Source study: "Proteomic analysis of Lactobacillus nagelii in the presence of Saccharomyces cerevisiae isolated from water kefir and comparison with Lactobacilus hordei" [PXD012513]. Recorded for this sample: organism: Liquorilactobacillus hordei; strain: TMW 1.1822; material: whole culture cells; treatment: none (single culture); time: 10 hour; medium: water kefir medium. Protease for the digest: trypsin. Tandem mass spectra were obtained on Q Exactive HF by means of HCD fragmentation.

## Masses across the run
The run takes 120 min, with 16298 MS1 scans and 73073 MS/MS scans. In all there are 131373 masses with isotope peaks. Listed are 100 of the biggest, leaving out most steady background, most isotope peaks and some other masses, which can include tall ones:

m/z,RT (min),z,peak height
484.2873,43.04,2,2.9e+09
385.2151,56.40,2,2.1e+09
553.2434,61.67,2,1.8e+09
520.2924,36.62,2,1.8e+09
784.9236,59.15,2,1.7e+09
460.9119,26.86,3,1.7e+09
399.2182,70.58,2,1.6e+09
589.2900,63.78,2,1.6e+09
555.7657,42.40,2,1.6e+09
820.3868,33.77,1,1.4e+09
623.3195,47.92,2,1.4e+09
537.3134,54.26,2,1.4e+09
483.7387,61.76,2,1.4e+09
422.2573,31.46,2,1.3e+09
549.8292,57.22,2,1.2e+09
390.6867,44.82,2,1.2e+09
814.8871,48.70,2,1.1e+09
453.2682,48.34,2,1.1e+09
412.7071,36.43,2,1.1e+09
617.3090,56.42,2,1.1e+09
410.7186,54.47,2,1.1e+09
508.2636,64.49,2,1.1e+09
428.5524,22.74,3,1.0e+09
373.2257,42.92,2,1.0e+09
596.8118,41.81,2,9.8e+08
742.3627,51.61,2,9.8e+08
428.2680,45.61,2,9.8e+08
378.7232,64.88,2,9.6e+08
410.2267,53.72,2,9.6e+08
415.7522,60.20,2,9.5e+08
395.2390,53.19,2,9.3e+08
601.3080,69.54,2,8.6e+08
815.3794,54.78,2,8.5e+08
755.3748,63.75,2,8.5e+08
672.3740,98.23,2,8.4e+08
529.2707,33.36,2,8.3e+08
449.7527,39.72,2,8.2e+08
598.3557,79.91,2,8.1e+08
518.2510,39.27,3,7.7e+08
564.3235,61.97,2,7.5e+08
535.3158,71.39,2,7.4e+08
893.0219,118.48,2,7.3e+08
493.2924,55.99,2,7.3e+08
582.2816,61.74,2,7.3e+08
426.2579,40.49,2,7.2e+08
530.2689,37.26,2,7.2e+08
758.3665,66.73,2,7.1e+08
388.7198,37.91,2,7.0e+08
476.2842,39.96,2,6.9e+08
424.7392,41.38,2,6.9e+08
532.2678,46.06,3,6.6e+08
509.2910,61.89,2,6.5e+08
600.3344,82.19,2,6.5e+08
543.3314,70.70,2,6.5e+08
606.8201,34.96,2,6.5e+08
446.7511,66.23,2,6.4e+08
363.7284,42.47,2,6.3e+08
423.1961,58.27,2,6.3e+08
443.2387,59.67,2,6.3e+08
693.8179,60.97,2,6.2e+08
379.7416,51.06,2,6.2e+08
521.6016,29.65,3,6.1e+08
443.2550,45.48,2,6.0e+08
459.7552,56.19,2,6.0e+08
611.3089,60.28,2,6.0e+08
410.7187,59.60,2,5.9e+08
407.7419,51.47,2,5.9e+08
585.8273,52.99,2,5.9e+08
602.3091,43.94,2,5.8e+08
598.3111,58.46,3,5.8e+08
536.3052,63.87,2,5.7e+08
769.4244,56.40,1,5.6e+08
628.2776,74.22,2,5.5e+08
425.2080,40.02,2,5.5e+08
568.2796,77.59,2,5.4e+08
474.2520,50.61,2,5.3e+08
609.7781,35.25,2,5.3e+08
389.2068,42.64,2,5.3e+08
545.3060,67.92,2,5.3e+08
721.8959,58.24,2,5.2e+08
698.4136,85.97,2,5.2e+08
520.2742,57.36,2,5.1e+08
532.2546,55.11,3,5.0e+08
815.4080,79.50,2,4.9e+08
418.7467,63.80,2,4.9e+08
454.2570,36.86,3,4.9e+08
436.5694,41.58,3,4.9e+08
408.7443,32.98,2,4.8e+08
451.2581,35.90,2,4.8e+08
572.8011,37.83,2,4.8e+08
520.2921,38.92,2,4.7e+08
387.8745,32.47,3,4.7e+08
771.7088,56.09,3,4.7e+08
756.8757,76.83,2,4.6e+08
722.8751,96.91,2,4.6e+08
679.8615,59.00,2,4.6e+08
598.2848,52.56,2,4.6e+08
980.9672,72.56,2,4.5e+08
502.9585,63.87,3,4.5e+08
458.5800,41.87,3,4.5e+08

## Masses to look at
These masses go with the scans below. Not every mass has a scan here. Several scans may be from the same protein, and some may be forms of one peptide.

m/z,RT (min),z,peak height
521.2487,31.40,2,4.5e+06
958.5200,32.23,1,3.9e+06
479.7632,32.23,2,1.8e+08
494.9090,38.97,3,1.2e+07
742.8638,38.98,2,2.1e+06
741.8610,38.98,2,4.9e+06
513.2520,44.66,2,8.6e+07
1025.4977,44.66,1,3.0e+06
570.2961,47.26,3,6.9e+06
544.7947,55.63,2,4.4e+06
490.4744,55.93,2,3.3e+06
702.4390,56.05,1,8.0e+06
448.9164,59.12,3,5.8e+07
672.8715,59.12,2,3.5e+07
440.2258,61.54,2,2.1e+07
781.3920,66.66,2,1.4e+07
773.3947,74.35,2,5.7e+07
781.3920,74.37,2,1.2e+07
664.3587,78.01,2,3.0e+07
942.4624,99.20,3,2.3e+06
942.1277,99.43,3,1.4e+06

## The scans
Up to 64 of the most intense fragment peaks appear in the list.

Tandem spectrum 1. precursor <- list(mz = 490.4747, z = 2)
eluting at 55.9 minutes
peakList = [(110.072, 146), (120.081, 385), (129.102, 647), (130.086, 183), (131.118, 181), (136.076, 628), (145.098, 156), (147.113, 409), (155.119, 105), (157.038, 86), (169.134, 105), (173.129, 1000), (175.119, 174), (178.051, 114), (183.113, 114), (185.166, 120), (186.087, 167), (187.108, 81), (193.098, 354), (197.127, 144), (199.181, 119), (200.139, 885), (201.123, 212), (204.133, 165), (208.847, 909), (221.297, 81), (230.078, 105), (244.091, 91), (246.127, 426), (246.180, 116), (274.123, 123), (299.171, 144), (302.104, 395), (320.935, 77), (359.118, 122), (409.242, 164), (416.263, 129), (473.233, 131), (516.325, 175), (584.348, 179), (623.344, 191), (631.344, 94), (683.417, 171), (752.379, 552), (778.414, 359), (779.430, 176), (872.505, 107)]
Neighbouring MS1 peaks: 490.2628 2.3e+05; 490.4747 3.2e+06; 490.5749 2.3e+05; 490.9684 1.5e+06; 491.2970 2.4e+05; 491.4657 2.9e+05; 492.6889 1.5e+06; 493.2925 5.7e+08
Interpreted peaks: nothing assigned
First choice: unidentified

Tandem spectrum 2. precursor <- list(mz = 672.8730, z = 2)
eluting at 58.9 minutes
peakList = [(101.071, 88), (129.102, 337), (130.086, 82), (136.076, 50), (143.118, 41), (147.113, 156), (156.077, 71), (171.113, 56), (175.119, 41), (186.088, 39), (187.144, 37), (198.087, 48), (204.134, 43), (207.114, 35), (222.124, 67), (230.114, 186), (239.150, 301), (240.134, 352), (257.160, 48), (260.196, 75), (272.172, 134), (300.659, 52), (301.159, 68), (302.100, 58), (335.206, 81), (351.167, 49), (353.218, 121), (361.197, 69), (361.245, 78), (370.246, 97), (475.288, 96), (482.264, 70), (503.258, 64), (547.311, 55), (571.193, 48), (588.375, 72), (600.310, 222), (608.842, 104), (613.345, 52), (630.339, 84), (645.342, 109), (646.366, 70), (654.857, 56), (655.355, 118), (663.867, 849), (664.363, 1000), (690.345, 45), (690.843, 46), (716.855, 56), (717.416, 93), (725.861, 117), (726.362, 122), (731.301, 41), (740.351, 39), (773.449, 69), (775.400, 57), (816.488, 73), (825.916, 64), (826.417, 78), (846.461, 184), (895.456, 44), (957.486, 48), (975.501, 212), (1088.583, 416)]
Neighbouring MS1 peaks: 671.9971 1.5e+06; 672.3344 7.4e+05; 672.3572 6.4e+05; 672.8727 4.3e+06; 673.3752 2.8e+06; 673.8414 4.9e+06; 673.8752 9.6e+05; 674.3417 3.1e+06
Interpreted peaks:
- 147.113: y1 +K
- 260.196: y2 +L
- 361.245: y3 +T
- 475.288: y4 +N
- 588.375: y5 +L
- 717.416: y6 +E
- 846.461: y7 +E
- 975.501: y8 +E
- 1088.583: y9 +L
- 608.842: y10 2+ +K
- 257.160: b2 +QK
- 370.246: b3 +L
- 129.102: y1-H2O
- 130.086: y1-NH3
- 957.486: y8-H2O
- 239.150: b2-H2O
- 240.134: b2-NH3
- 353.218: b3-NH3
- 482.264: b4-NH3
- 740.351: b6-NH3
- 101.071: a1
- 663.867: precursor-H2O 2+
- 664.363: precursor-NH3 2+
First choice: QKLEEELNTLK 99%

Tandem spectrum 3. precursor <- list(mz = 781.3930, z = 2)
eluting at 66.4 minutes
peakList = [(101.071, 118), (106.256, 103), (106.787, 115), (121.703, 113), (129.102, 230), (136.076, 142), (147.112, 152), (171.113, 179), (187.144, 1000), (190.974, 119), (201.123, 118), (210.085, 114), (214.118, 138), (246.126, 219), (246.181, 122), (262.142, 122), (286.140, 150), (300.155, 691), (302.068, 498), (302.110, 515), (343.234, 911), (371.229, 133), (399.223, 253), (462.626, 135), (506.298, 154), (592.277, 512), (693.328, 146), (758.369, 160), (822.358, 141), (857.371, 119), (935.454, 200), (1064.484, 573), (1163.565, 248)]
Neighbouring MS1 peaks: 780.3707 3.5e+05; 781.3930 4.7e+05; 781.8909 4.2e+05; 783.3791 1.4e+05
Interpreted peaks:
- 147.112: y1 +K
- 592.277: y6
- 693.328: y7 +T
- 822.358: y8 +E
- 935.454: y9 +I
- 1064.484: y10 +E
- 1163.565: y11 +V
- 171.113: b2 +LG
- 300.155: b3 +E
- 399.223: b4 +V
- 129.102: y1-H2O
- 758.369: y8-CH4SO
- 371.229: a4
- 286.140: internal GEV
First choice: LGEVVEIETPGGSM(ox)K 98%

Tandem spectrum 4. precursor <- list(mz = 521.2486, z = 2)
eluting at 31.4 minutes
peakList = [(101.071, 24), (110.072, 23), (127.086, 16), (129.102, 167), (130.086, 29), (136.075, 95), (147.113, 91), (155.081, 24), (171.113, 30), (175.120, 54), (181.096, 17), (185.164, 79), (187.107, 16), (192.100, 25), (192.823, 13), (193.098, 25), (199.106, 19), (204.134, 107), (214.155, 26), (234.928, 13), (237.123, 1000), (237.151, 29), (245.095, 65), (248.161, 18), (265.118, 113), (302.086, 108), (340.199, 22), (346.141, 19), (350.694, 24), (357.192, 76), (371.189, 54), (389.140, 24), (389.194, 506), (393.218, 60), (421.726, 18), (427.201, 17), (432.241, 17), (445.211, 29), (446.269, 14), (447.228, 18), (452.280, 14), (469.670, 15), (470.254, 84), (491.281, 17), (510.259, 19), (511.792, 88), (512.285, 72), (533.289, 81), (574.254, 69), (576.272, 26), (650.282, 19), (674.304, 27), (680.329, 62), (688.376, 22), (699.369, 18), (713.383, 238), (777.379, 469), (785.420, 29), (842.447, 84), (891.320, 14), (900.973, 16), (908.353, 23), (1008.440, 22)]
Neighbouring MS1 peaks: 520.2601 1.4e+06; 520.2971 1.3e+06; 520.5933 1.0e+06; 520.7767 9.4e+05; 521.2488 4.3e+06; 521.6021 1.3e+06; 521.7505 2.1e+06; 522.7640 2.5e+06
Interpreted peaks:
- 147.113: y1 +K
- 204.134: y2 +G
- 432.241: y4 +VE
- 533.289: y5 +T
- 680.329: y6 +M(ox)
- 777.379: y7 +P
- 389.194: y7 2+
- 265.118: b2 +TY
- 129.102: y1-H2O
- 130.086: y1-NH3
- 187.107: y2-NH3
- 713.383: y7-CH4SO
- 357.192: y7-CH4SO 2+
- 237.123: a2
- 245.095: internal PM(ox)
- 346.141: internal PM(ox)T
- 445.211: internal PM(ox)TV
- 574.254: internal PM(ox)TVE
- 136.075: immonium Y
First choice: TYPM(ox)TVEGK 99%

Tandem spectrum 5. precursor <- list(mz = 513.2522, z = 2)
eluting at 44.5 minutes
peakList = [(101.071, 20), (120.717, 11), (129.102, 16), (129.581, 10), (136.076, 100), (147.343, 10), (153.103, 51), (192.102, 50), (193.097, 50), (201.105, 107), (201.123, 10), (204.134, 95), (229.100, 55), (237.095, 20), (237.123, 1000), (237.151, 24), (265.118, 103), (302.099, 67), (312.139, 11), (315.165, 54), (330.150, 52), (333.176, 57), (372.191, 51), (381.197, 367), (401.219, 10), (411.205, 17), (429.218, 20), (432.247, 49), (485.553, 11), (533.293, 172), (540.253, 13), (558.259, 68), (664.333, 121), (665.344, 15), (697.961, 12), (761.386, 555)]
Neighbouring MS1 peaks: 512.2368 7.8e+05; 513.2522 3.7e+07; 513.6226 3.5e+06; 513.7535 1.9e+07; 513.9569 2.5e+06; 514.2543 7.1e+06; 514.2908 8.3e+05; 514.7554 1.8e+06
Compared with scan 4, the neutral mass is about 15.99 Da lighter. The peaks in common include scan 4's b2, y2, y4 and y5. Moved by the same mass, divided by the ion's charge: scan 4's y6 to 664.333, y7 to 761.386, y7 2+ to 381.197.
Interpreted peaks:
- 204.134: y2 +GK
- 333.176: y3 +E
- 432.247: y4 +V
- 533.293: y5 +T
- 664.333: y6 +M
- 761.386: y7 +P
- 381.197: y7 2+
- 265.118: b2 +TY
- 129.102: y1-H2O
- 315.165: y3-H2O
- 372.191: y7-H2O 2+
- 237.123: a2
- 201.105: internal PM-CO
- 201.123: internal TV
- 229.100: internal PM
- 312.139: internal PMT-H2O
- 330.150: internal PMT
- 429.218: internal PMTV
- 558.259: internal PMTVE
- 136.076: immonium Y
First choice: TYPMTVEGK 99%

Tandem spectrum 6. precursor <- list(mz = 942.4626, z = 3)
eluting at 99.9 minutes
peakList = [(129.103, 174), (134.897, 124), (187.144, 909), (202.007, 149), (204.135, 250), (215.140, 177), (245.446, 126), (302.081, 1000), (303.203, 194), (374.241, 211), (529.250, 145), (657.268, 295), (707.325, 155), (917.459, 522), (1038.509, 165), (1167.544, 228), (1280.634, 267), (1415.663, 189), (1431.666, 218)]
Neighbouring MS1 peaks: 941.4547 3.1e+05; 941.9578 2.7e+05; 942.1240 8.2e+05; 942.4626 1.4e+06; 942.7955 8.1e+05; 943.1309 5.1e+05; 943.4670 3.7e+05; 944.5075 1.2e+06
Interpreted peaks:
- 204.135: y2 +GK
- 303.203: y3 +V
- 374.241: y4 +A
- 917.459: y9
- 1431.666: y14
- 215.140: b2 +TI
- 1038.509: b9
- 1167.544: b10 +E
- 1280.634: b11 +I
- 129.103: y1-H2O
- 707.325: y14-H2O 2+
- 187.144: a2
First choice: TIEQMLNHAEIIDNGDIDADEIAVGK isolated at M+1 90%

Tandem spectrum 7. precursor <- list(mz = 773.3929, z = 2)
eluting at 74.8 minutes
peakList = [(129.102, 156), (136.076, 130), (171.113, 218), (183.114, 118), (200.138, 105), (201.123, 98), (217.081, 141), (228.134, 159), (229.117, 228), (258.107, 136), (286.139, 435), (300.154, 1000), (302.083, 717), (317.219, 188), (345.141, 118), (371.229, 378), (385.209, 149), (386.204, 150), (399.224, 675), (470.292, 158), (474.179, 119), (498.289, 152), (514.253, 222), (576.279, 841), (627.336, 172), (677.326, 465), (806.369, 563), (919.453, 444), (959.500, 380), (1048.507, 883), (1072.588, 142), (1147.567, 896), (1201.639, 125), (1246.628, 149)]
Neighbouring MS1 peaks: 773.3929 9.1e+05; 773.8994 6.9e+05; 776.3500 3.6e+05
Compared with scan 3, the neutral mass is about 16.00 Da lighter. Shared peaks include that scan's b2, b3 and b4. Moved by the same mass: scan 3's y6 to 576.279, y7 to 677.326, y8 to 806.369, y9 to 919.453, y10 to 1048.507.
Interpreted peaks:
- 576.279: y6
- 677.326: y7 +T
- 806.369: y8 +E
- 919.453: y9 +I
- 1048.507: y10 +E
- 1147.567: y11 +V
- 1246.628: y12 +V
- 171.113: b2 +LG
- 300.154: b3 +E
- 399.224: b4 +V
- 498.289: b5 +V
- 627.336: b6 +E
- 129.102: y1-H2O
- 371.229: a4
- 201.123: internal EV-CO
- 229.117: internal EV
- 286.139: internal GEV
- 385.209: internal GEVV
First choice: LGEVVEIETPGGSMK 99%

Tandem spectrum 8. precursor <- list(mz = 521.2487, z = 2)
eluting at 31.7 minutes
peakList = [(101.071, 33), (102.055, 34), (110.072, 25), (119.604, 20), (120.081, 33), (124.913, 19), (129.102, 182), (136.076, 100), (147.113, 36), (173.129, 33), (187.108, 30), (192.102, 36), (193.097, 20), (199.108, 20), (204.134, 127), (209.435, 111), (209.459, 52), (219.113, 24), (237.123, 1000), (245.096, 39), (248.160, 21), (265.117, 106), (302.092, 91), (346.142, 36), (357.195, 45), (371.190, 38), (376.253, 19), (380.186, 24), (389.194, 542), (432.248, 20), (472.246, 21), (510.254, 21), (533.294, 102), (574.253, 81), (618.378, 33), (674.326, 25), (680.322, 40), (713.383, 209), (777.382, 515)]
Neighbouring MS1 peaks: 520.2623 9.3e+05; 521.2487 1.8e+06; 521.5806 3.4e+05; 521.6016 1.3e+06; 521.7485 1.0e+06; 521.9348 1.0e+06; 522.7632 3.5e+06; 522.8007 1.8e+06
The same precursor as scan 4 and at about the same time. The peaks in common include scan 4's b2, y1, y2, y4, y5, y6, y7 and y7 2+.
Interpreted peaks:
- 147.113: y1 +K
- 204.134: y2 +G
- 432.248: y4 +VE
- 533.294: y5 +T
- 680.322: y6 +M(ox)
- 777.382: y7 +P
- 389.194: y7 2+
- 265.117: b2 +TY
- 129.102: y1-H2O
- 187.108: y2-NH3
- 713.383: y7-CH4SO
- 357.195: y7-CH4SO 2+
- 380.186: y7-H2O 2+
- 237.123: a2
- 245.096: internal PM(ox)
- 346.142: internal PM(ox)T
- 574.253: internal PM(ox)TVE
- 102.055: immonium E
- 136.076: immonium Y
First choice: TYPM(ox)TVEGK 99%

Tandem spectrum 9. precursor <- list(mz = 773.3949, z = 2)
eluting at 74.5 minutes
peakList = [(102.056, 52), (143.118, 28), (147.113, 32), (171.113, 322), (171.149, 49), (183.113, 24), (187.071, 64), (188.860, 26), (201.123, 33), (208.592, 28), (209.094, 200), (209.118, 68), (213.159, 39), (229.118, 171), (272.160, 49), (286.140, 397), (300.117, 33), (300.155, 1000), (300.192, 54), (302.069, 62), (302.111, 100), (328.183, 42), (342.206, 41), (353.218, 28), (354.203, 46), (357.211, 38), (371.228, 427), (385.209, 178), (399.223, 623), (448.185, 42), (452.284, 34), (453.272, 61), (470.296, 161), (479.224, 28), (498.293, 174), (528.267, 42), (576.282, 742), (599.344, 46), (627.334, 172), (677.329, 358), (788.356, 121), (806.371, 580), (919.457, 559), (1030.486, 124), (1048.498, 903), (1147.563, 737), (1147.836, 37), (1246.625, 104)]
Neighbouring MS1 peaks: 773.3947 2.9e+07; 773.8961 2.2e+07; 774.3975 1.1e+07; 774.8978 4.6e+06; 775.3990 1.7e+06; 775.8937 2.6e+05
Same precursor as scan 7 and at about the same time. Shared peaks include scan 7's b6, y6, y7, y8, y9, y10, y11 and y12.
Interpreted peaks:
- 147.113: y1 +K
- 479.224: y5
- 576.282: y6 +P
- 677.329: y7 +T
- 806.371: y8 +E
- 919.457: y9 +I
- 1048.498: y10 +E
- 1147.563: y11 +V
- 1246.625: y12 +V
- 171.113: b2 +LG
- 300.155: b3 +E
- 399.223: b4 +V
- 498.293: b5 +V
- 627.334: b6 +E
- 788.356: y8-H2O
- 1030.486: y10-H2O
- 143.118: a2
- 272.160: a3
- 371.228: a4
- 470.296: a5
- 187.071: internal GE
- 201.123: internal EV-CO
- 229.118: internal EV
- 286.140: internal GEV
- 385.209: internal GEVV
- 102.056: immonium E
First choice: LGEVVEIETPGGSMK 99%

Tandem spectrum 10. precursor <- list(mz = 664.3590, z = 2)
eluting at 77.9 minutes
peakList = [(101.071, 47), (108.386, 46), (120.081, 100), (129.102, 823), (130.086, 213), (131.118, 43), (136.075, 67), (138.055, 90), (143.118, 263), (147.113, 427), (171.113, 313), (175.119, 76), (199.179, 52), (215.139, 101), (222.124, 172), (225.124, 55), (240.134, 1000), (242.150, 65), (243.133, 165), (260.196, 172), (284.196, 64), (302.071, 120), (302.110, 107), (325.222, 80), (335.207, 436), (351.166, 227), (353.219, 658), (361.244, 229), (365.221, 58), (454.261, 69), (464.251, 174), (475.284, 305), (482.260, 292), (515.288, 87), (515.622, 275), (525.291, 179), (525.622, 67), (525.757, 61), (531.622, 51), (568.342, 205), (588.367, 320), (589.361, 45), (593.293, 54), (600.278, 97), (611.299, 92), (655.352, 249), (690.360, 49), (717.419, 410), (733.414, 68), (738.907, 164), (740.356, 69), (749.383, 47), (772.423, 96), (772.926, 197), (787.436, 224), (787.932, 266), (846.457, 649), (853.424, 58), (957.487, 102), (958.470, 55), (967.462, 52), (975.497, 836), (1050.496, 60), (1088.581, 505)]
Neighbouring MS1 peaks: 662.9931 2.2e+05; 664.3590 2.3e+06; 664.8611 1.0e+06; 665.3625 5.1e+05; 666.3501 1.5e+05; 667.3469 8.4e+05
Against scan 2, the neutral mass is about 17.03 Da lighter. The peaks in common include that scan's y2, y3, y4, y5, y6, y7, y8 and y9. Shifted by that mass: scan 2's b2 to 240.134, b3 to 353.219.
Interpreted peaks:
- 147.113: y1 +K
- 260.196: y2 +L
- 361.244: y3 +T
- 475.284: y4 +N
- 588.367: y5 +L
- 717.419: y6 +E
- 846.457: y7 +E
- 975.497: y8 +E
- 1088.581: y9 +L
- 240.134: b2 +(pyro)-QK
- 353.219: b3 +L
- 482.260: b4 +E
- 611.299: b5 +E
- 740.356: b6 +E
- 853.424: b7 +L
- 967.462: b8 +N
- 129.102: y1-H2O
- 130.086: y1-NH3
- 957.487: y8-H2O
- 958.470: y8-NH3
- 222.124: b2-H2O
- 335.207: b3-H2O
- 464.251: b4-H2O
- 593.293: b5-H2O
- 1050.496: b9-H2O
- 525.757: b9-H2O 2+
- 325.222: a3
- 655.352: precursor-H2O 2+
- 215.139: internal TL
- 225.124: internal LE-H2O
- 243.133: internal LE
- 101.071: immonium Q
First choice: (pyro)-QKLEEELNTLK 99%

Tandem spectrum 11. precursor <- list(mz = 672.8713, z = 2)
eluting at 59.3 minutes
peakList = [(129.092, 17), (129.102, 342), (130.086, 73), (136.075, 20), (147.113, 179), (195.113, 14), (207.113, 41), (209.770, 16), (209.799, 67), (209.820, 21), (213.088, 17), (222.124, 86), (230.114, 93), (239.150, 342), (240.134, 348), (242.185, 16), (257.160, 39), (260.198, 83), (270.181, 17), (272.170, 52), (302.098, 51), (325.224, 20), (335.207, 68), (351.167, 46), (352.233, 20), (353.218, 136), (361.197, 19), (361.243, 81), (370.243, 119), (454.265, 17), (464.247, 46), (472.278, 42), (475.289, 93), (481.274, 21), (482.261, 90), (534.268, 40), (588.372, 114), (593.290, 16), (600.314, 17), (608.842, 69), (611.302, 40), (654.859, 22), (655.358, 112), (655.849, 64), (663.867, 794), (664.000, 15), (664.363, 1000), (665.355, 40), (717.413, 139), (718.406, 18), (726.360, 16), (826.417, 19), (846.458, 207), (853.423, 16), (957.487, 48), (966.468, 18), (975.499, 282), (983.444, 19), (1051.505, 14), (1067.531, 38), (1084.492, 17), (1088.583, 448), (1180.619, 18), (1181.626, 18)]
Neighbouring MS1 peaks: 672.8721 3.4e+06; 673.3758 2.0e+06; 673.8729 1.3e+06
The same precursor as scan 2 and at about the same time. Recurring here: that scan's y3, y4, y5, y6, y7, y8, y9 and y10 2+.
Interpreted peaks:
- 147.113: y1 +K
- 260.198: y2 +L
- 361.243: y3 +T
- 475.289: y4 +N
- 588.372: y5 +L
- 717.413: y6 +E
- 846.458: y7 +E
- 975.499: y8 +E
- 1088.583: y9 +L
- 608.842: y10 2+ +K
- 257.160: b2 +QK
- 370.243: b3 +L
- 129.102: y1-H2O
- 130.086: y1-NH3
- 242.185: y2-H2O
- 957.487: y8-H2O
- 239.150: b2-H2O
- 240.134: b2-NH3
- 352.233: b3-H2O
- 353.218: b3-NH3
- 481.274: b4-H2O
- 482.261: b4-NH3
- 611.302: b5-NH3
- 853.423: b7-NH3
- 1067.531: b9-H2O
- 534.268: b9-H2O 2+
- 1180.619: b10-H2O
- 663.867: precursor-H2O 2+
- 664.363: precursor-NH3 2+
- 1181.626: b10-H2O isotope
First choice: QKLEEELNTLK 99%

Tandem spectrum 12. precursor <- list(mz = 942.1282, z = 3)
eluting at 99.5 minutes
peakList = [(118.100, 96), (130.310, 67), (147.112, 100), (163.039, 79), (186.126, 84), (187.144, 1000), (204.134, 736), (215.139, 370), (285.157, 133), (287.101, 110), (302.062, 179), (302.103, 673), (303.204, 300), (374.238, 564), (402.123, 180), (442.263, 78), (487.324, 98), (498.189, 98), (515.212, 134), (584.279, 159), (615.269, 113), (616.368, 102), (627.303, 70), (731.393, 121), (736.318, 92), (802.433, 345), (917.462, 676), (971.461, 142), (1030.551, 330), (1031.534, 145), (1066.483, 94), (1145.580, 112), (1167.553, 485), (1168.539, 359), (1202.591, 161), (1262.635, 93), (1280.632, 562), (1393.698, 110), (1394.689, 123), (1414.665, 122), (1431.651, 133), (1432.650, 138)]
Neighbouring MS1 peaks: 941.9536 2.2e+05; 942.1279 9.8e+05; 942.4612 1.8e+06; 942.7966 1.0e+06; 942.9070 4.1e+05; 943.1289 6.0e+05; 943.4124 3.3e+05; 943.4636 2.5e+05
Interpreted peaks:
- 147.112: y1 +K
- 204.134: y2 +G
- 303.204: y3 +V
- 374.238: y4 +A
- 487.324: y5 +I
- 616.368: y6 +E
- 731.393: y7 +D
- 802.433: y8 +A
- 917.462: y9 +D
- 1030.551: y10 +I
- 1145.580: y11 +D
- 1202.591: y12 +G
- 1431.651: y14 +DN
- 215.139: b2 +TI
- 1167.553: b10
- 584.279: b10 2+
- 1280.632: b11 +I
- 1393.698: b12 +I
- 186.126: y2-H2O
- 1168.539: y22-NH3 2+
- 1262.635: b11-H2O
- 187.144: a2
- 287.101: internal DNG
- 402.123: internal DNGD
- 1394.689: b12 isotope
- 1432.650: y14 isotope
First choice: TIEQMLNHAEIIDNGDIDADEIAVGK 99%

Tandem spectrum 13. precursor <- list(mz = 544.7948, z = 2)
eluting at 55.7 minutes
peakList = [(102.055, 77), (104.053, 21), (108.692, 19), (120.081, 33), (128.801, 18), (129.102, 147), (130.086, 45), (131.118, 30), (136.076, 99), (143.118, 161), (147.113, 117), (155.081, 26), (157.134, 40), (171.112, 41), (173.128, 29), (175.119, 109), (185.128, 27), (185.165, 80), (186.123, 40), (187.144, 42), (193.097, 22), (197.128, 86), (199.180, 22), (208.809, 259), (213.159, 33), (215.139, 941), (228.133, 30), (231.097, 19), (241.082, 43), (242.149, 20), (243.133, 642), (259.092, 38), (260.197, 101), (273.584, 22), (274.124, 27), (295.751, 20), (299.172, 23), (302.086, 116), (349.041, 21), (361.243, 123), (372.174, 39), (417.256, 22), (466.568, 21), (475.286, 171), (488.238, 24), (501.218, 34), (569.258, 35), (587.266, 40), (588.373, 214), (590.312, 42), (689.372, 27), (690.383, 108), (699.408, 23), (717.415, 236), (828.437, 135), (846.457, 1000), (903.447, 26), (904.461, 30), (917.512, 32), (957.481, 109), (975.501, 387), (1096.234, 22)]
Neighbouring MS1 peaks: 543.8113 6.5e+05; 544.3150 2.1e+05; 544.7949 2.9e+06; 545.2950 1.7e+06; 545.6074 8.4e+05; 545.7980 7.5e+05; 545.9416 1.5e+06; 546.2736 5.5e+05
Against scan 11, the neutral mass is about 256.15 Da lighter. The peaks in common include that scan's y1, y2, y3, y4, y5, y6, y7 and y8.
Interpreted peaks:
- 147.113: y1 +K
- 260.197: y2 +L
- 361.243: y3 +T
- 475.286: y4 +N
- 588.373: y5 +L
- 717.415: y6 +E
- 846.457: y7 +E
- 975.501: y8 +E
- 243.133: b2 +LE
- 372.174: b3 +E
- 501.218: b4 +E
- 129.102: y1-H2O
- 130.086: y1-NH3
- 699.408: y6-H2O
- 828.437: y7-H2O
- 957.481: y8-H2O
- 215.139: a2
- 228.133: internal LN
- 231.097: internal EE-CO
- 241.082: internal EE-H2O
- 259.092: internal EE
- 102.055: immonium E
First choice: LEEELNTLK 99%

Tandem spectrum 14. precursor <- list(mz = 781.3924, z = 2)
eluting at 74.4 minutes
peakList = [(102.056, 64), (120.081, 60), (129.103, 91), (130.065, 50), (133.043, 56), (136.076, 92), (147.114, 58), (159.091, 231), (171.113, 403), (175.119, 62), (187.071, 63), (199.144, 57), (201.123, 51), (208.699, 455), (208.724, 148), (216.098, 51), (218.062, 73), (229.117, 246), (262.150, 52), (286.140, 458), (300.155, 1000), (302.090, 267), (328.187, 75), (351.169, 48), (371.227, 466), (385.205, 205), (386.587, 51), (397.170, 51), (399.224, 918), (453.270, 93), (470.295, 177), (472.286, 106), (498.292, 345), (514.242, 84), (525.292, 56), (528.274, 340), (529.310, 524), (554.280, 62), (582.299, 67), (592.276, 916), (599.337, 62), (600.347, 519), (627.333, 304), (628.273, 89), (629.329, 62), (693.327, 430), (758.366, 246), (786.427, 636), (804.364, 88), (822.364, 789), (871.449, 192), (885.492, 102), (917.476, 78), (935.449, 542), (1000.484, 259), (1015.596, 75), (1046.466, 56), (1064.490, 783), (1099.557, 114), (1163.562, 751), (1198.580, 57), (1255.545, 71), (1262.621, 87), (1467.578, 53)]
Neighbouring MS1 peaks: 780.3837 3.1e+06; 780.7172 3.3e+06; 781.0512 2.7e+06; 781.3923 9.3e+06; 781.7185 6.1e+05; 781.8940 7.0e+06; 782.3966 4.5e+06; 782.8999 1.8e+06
The same precursor as scan 3, but 8 min later. The peaks in common include that scan's b4, y1, y6, y7, y8, y9, y10 and y11.
Interpreted peaks:
- 147.114: y1 +K
- 592.276: y6
- 693.327: y7 +T
- 822.364: y8 +E
- 935.449: y9 +I
- 1064.490: y10 +E
- 1163.562: y11 +V
- 1262.621: y12 +V
- 171.113: b2 +LG
- 300.155: b3 +E
- 399.224: b4 +V
- 498.292: b5 +V
- 627.333: b6 +E
- 129.103: y1-H2O
- 528.274: y6-CH4SO
- 629.329: y7-CH4SO
- 758.366: y8-CH4SO
- 804.364: y8-H2O
- 871.449: y9-CH4SO
- 1099.557: y11-CH4SO
- 371.227: a4
- 470.295: a5
- 599.337: a6
- 187.071: internal GE
- 199.144: internal VV
- 201.123: internal EV-CO
- 229.117: internal EV
- 286.140: internal GEV
- 328.187: internal EVV
- 385.205: internal GEVV
- 102.056: immonium E
First choice: LGEVVEIETPGGSM(ox)K 98%

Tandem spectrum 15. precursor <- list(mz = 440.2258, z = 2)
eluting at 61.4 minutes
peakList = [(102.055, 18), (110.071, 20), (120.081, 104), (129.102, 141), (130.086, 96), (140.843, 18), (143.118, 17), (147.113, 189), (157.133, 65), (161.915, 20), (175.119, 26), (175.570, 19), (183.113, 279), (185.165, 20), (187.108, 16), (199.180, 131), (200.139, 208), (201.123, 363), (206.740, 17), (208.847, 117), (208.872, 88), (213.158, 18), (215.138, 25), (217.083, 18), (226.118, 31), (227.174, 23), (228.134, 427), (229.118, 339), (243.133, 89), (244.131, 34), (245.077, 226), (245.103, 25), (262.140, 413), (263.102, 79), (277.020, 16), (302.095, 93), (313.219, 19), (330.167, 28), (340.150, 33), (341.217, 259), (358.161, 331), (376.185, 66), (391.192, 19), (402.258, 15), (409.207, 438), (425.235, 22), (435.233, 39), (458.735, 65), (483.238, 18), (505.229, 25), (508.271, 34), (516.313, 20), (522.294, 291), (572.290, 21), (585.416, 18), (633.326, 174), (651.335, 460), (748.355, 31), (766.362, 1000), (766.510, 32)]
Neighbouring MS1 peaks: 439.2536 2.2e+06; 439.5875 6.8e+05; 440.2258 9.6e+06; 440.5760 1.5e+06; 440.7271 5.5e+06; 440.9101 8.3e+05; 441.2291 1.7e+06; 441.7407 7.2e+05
Interpreted peaks:
- 147.113: y1 +K
- 522.294: y4 +FDL
- 651.335: y5 +E
- 766.362: y6 +D
- 229.118: b2 +LD
- 358.161: b3 +E
- 505.229: b4 +F
- 129.102: y1-H2O
- 130.086: y1-NH3
- 633.326: y5-H2O
- 748.355: y6-H2O
- 340.150: b3-H2O
- 201.123: a2
- 330.167: a3
- 217.083: internal DE-CO
- 245.077: internal DE
- 263.102: internal FD
- 376.185: internal FDL
- 102.055: immonium E
- 120.081: immonium F
First choice: LDEFDLK 80% / LDEFLDK 20%
The order of two neighbouring residues is in doubt.

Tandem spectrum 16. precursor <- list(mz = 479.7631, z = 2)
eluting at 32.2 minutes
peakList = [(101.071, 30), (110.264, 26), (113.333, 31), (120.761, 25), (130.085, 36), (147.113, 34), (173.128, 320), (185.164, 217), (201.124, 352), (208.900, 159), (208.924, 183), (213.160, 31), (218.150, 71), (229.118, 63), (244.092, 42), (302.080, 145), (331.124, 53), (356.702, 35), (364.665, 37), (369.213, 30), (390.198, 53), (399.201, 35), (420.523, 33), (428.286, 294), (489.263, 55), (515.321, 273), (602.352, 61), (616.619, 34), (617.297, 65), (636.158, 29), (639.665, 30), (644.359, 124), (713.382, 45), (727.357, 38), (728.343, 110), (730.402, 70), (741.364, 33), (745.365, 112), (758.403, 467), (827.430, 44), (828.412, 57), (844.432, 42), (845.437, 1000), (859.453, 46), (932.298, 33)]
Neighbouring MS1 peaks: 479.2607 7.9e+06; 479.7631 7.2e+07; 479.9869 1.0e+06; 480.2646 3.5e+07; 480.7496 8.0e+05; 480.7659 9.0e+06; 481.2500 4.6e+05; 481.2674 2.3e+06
Interpreted peaks:
- 147.113: y1 +K
- 218.150: y2 +A
- 428.286: y4 +PI
- 515.321: y5 +S
- 644.359: y6 +E
- 758.403: y7 +N
- 845.437: y8 +S
- 201.124: b2 +IS
- 130.085: y1-NH3
- 827.430: y8-H2O
- 828.412: y8-NH3
- 173.128: a2
- 244.092: internal NE
- 331.124: internal SNE
- 369.213: internal SPIA
First choice: ISNESPIAK 99%

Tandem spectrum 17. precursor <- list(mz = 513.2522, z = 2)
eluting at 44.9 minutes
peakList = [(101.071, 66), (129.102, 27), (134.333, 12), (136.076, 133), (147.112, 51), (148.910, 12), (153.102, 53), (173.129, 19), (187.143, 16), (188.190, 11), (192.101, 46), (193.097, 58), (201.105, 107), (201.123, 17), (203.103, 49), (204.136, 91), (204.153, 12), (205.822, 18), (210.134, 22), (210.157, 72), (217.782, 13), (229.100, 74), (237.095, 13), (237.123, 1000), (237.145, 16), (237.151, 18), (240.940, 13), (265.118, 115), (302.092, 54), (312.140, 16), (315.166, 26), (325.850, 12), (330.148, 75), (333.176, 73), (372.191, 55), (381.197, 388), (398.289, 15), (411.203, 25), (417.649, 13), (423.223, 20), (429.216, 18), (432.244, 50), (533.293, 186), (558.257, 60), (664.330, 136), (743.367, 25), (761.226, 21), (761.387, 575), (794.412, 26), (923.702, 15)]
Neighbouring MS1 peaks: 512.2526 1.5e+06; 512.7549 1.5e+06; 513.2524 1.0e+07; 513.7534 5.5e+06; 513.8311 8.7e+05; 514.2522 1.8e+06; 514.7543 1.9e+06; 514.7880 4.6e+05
Same precursor as scan 5 and at about the same time. Recurring here: that scan's b2, y2, y3, y4, y5, y6, y7 and y7 2+.
Interpreted peaks:
- 147.112: y1 +K
- 204.136: y2 +G
- 333.176: y3 +E
- 432.244: y4 +V
- 533.293: y5 +T
- 664.330: y6 +M
- 761.387: y7 +P
- 381.197: y7 2+
- 265.118: b2 +TY
- 129.102: y1-H2O
- 315.166: y3-H2O
- 743.367: y7-H2O
- 372.191: y7-H2O 2+
- 237.123: a2
- 173.129: internal TV-CO
- 201.105: internal PM-CO
- 201.123: internal TV
- 229.100: internal PM
- 330.148: internal PMT
- 429.216: internal PMTV
- 558.257: internal PMTVE
- 136.076: immonium Y
First choice: TYPMTVEGK 99%

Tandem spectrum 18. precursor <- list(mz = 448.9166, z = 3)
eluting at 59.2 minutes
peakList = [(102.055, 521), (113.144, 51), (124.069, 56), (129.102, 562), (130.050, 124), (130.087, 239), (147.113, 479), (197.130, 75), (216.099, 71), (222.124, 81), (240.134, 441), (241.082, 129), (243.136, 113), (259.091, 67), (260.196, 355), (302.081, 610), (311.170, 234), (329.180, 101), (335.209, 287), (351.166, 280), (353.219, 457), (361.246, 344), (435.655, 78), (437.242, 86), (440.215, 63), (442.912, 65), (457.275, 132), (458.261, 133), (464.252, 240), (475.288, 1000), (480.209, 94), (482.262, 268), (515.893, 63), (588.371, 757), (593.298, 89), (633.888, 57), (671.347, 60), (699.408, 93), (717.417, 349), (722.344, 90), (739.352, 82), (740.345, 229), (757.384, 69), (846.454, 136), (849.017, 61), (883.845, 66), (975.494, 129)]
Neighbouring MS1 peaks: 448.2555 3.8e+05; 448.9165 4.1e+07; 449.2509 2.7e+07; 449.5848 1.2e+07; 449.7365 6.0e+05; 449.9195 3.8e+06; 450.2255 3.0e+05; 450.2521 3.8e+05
The same neutral mass as scan 11, in a different charge state and at about the same time. Shared peaks include scan 11's y1, y2, y3, y4, y5, y6, y7 and y8.
Interpreted peaks:
- 147.113: y1 +K
- 260.196: y2 +L
- 361.246: y3 +T
- 475.288: y4 +N
- 588.371: y5 +L
- 717.417: y6 +E
- 846.454: y7 +E
- 975.494: y8 +E
- 757.384: b6
- 129.102: y1-H2O
- 130.087: y1-NH3
- 457.275: y4-H2O
- 458.261: y4-NH3
- 699.408: y6-H2O
- 240.134: b2-NH3
- 353.219: b3-NH3
- 482.262: b4-NH3
- 739.352: b6-H2O
- 740.345: b6-NH3
- 442.912: precursor-H2O 3+
- 216.099: internal NT
- 241.082: internal EE-H2O
- 243.136: internal LE
- 259.091: internal EE
- 311.170: internal LNT-H2O
- 329.180: internal LNT
- 102.055: immonium E
First choice: QKLEEELNTLK 99%

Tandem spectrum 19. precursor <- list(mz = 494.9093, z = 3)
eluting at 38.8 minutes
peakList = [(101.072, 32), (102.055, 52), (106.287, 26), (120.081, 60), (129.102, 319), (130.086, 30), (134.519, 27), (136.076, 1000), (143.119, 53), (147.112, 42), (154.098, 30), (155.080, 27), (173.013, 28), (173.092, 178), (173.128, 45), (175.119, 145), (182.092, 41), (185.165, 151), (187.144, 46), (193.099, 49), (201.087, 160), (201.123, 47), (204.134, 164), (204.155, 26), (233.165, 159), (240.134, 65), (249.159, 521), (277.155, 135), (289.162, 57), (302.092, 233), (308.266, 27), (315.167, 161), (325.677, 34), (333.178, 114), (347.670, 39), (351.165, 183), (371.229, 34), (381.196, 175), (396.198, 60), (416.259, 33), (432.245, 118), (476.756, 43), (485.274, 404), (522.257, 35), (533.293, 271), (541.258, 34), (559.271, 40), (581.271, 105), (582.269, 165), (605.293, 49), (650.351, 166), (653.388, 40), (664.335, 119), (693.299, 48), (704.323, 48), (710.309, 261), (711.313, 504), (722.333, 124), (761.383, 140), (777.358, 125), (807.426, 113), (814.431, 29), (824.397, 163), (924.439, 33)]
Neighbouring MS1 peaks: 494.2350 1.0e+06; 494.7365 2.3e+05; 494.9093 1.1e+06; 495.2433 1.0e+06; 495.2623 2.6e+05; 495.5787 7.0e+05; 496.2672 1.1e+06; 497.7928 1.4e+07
Against scan 5, the neutral mass is about 457.22 Da heavier. Shared peaks include scan 5's y2, y3, y4, y5, y6, y7 and y7 2+. Shifted by that mass: that scan's b2 to 722.333 (b6 here).
Interpreted peaks:
- 147.112: y1 +K
- 204.134: y2 +G
- 333.178: y3 +E
- 432.245: y4 +V
- 533.293: y5 +T
- 664.335: y6 +M
- 761.383: y7 +P
- 381.196: y7 2+
- 924.439: y8 +Y
- 201.087: b2 +AE
- 559.271: b5 +EKT
- 722.333: b6 +Y
- 129.102: y1-H2O
- 130.086: y1-NH3
- 315.167: y3-H2O
- 541.258: b5-H2O
- 704.323: b6-H2O
- 173.092: a2
- 522.257: internal EKTY
- 102.055: immonium E
- 136.076: immonium Y
First choice: AEEKTYPMTVEGK 99%

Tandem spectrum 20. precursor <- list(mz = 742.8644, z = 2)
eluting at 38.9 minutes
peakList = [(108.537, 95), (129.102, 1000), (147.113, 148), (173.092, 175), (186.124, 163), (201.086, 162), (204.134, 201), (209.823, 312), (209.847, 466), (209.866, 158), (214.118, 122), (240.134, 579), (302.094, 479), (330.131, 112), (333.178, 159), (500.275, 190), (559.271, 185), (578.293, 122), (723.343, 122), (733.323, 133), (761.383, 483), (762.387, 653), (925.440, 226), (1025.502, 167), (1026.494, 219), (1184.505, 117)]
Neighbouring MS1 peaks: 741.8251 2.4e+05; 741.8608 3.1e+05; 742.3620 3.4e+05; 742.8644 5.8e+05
Interpreted peaks:
- 147.113: y1 +K
- 204.134: y2 +G
- 333.178: y3 +E
- 761.383: y7
- 1025.502: y9 +TY
- 201.086: b2 +AE
- 330.131: b3 +E
- 559.271: b5 +KT
- 129.102: y1-H2O
- 186.124: y2-H2O
- 173.092: a2
- 762.387: y7 isotope
First choice: AEEKTYPMTVEGK isolated at M+2 99%

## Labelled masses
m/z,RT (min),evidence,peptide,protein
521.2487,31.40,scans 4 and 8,TYPM(ox)TVEGK,greA
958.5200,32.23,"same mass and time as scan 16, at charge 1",ISNESPIAK,greA
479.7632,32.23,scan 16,ISNESPIAK,greA
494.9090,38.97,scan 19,AEEKTYPMTVEGK,greA
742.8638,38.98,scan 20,AEEKTYPMTVEGK isolated at M+2,greA
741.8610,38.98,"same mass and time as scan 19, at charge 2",AEEKTYPMTVEGK,greA
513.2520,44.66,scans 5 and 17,TYPMTVEGK,greA
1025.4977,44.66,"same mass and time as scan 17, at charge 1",TYPMTVEGK,greA
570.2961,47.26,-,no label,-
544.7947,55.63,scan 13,LEEELNTLK,greA
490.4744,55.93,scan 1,no label,-
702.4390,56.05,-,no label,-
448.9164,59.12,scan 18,QKLEEELNTLK,greA
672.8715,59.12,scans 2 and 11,QKLEEELNTLK,greA
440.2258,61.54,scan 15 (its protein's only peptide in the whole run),LDEFDLK (uncertain),"MRD1, if the peptide is right (rests on one peptide)"
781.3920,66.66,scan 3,LGEVVEIETPGGSM(ox)K,greA
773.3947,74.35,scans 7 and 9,LGEVVEIETPGGSMK,greA
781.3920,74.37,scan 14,LGEVVEIETPGGSM(ox)K,greA
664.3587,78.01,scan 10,(pyro)-QKLEEELNTLK,greA
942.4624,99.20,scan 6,TIEQMLNHAEIIDNGDIDADEIAVGK isolated at M+1,greA
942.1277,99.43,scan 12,TIEQMLNHAEIIDNGDIDADEIAVGK,greA

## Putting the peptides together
- Scans 2, 3, 4, 5, 6, 7, 8, 9, 10, 11, 12, 13, 14, 16, 17, 18, 19 and 20: 7 peptides of Transcription elongation factor GreA (greA, A0A3S6QNM6, Liquorilactobacillus hordei). These scans cover residues 2-25, 67-92, 122-130 and 137-151 of its 158 residues.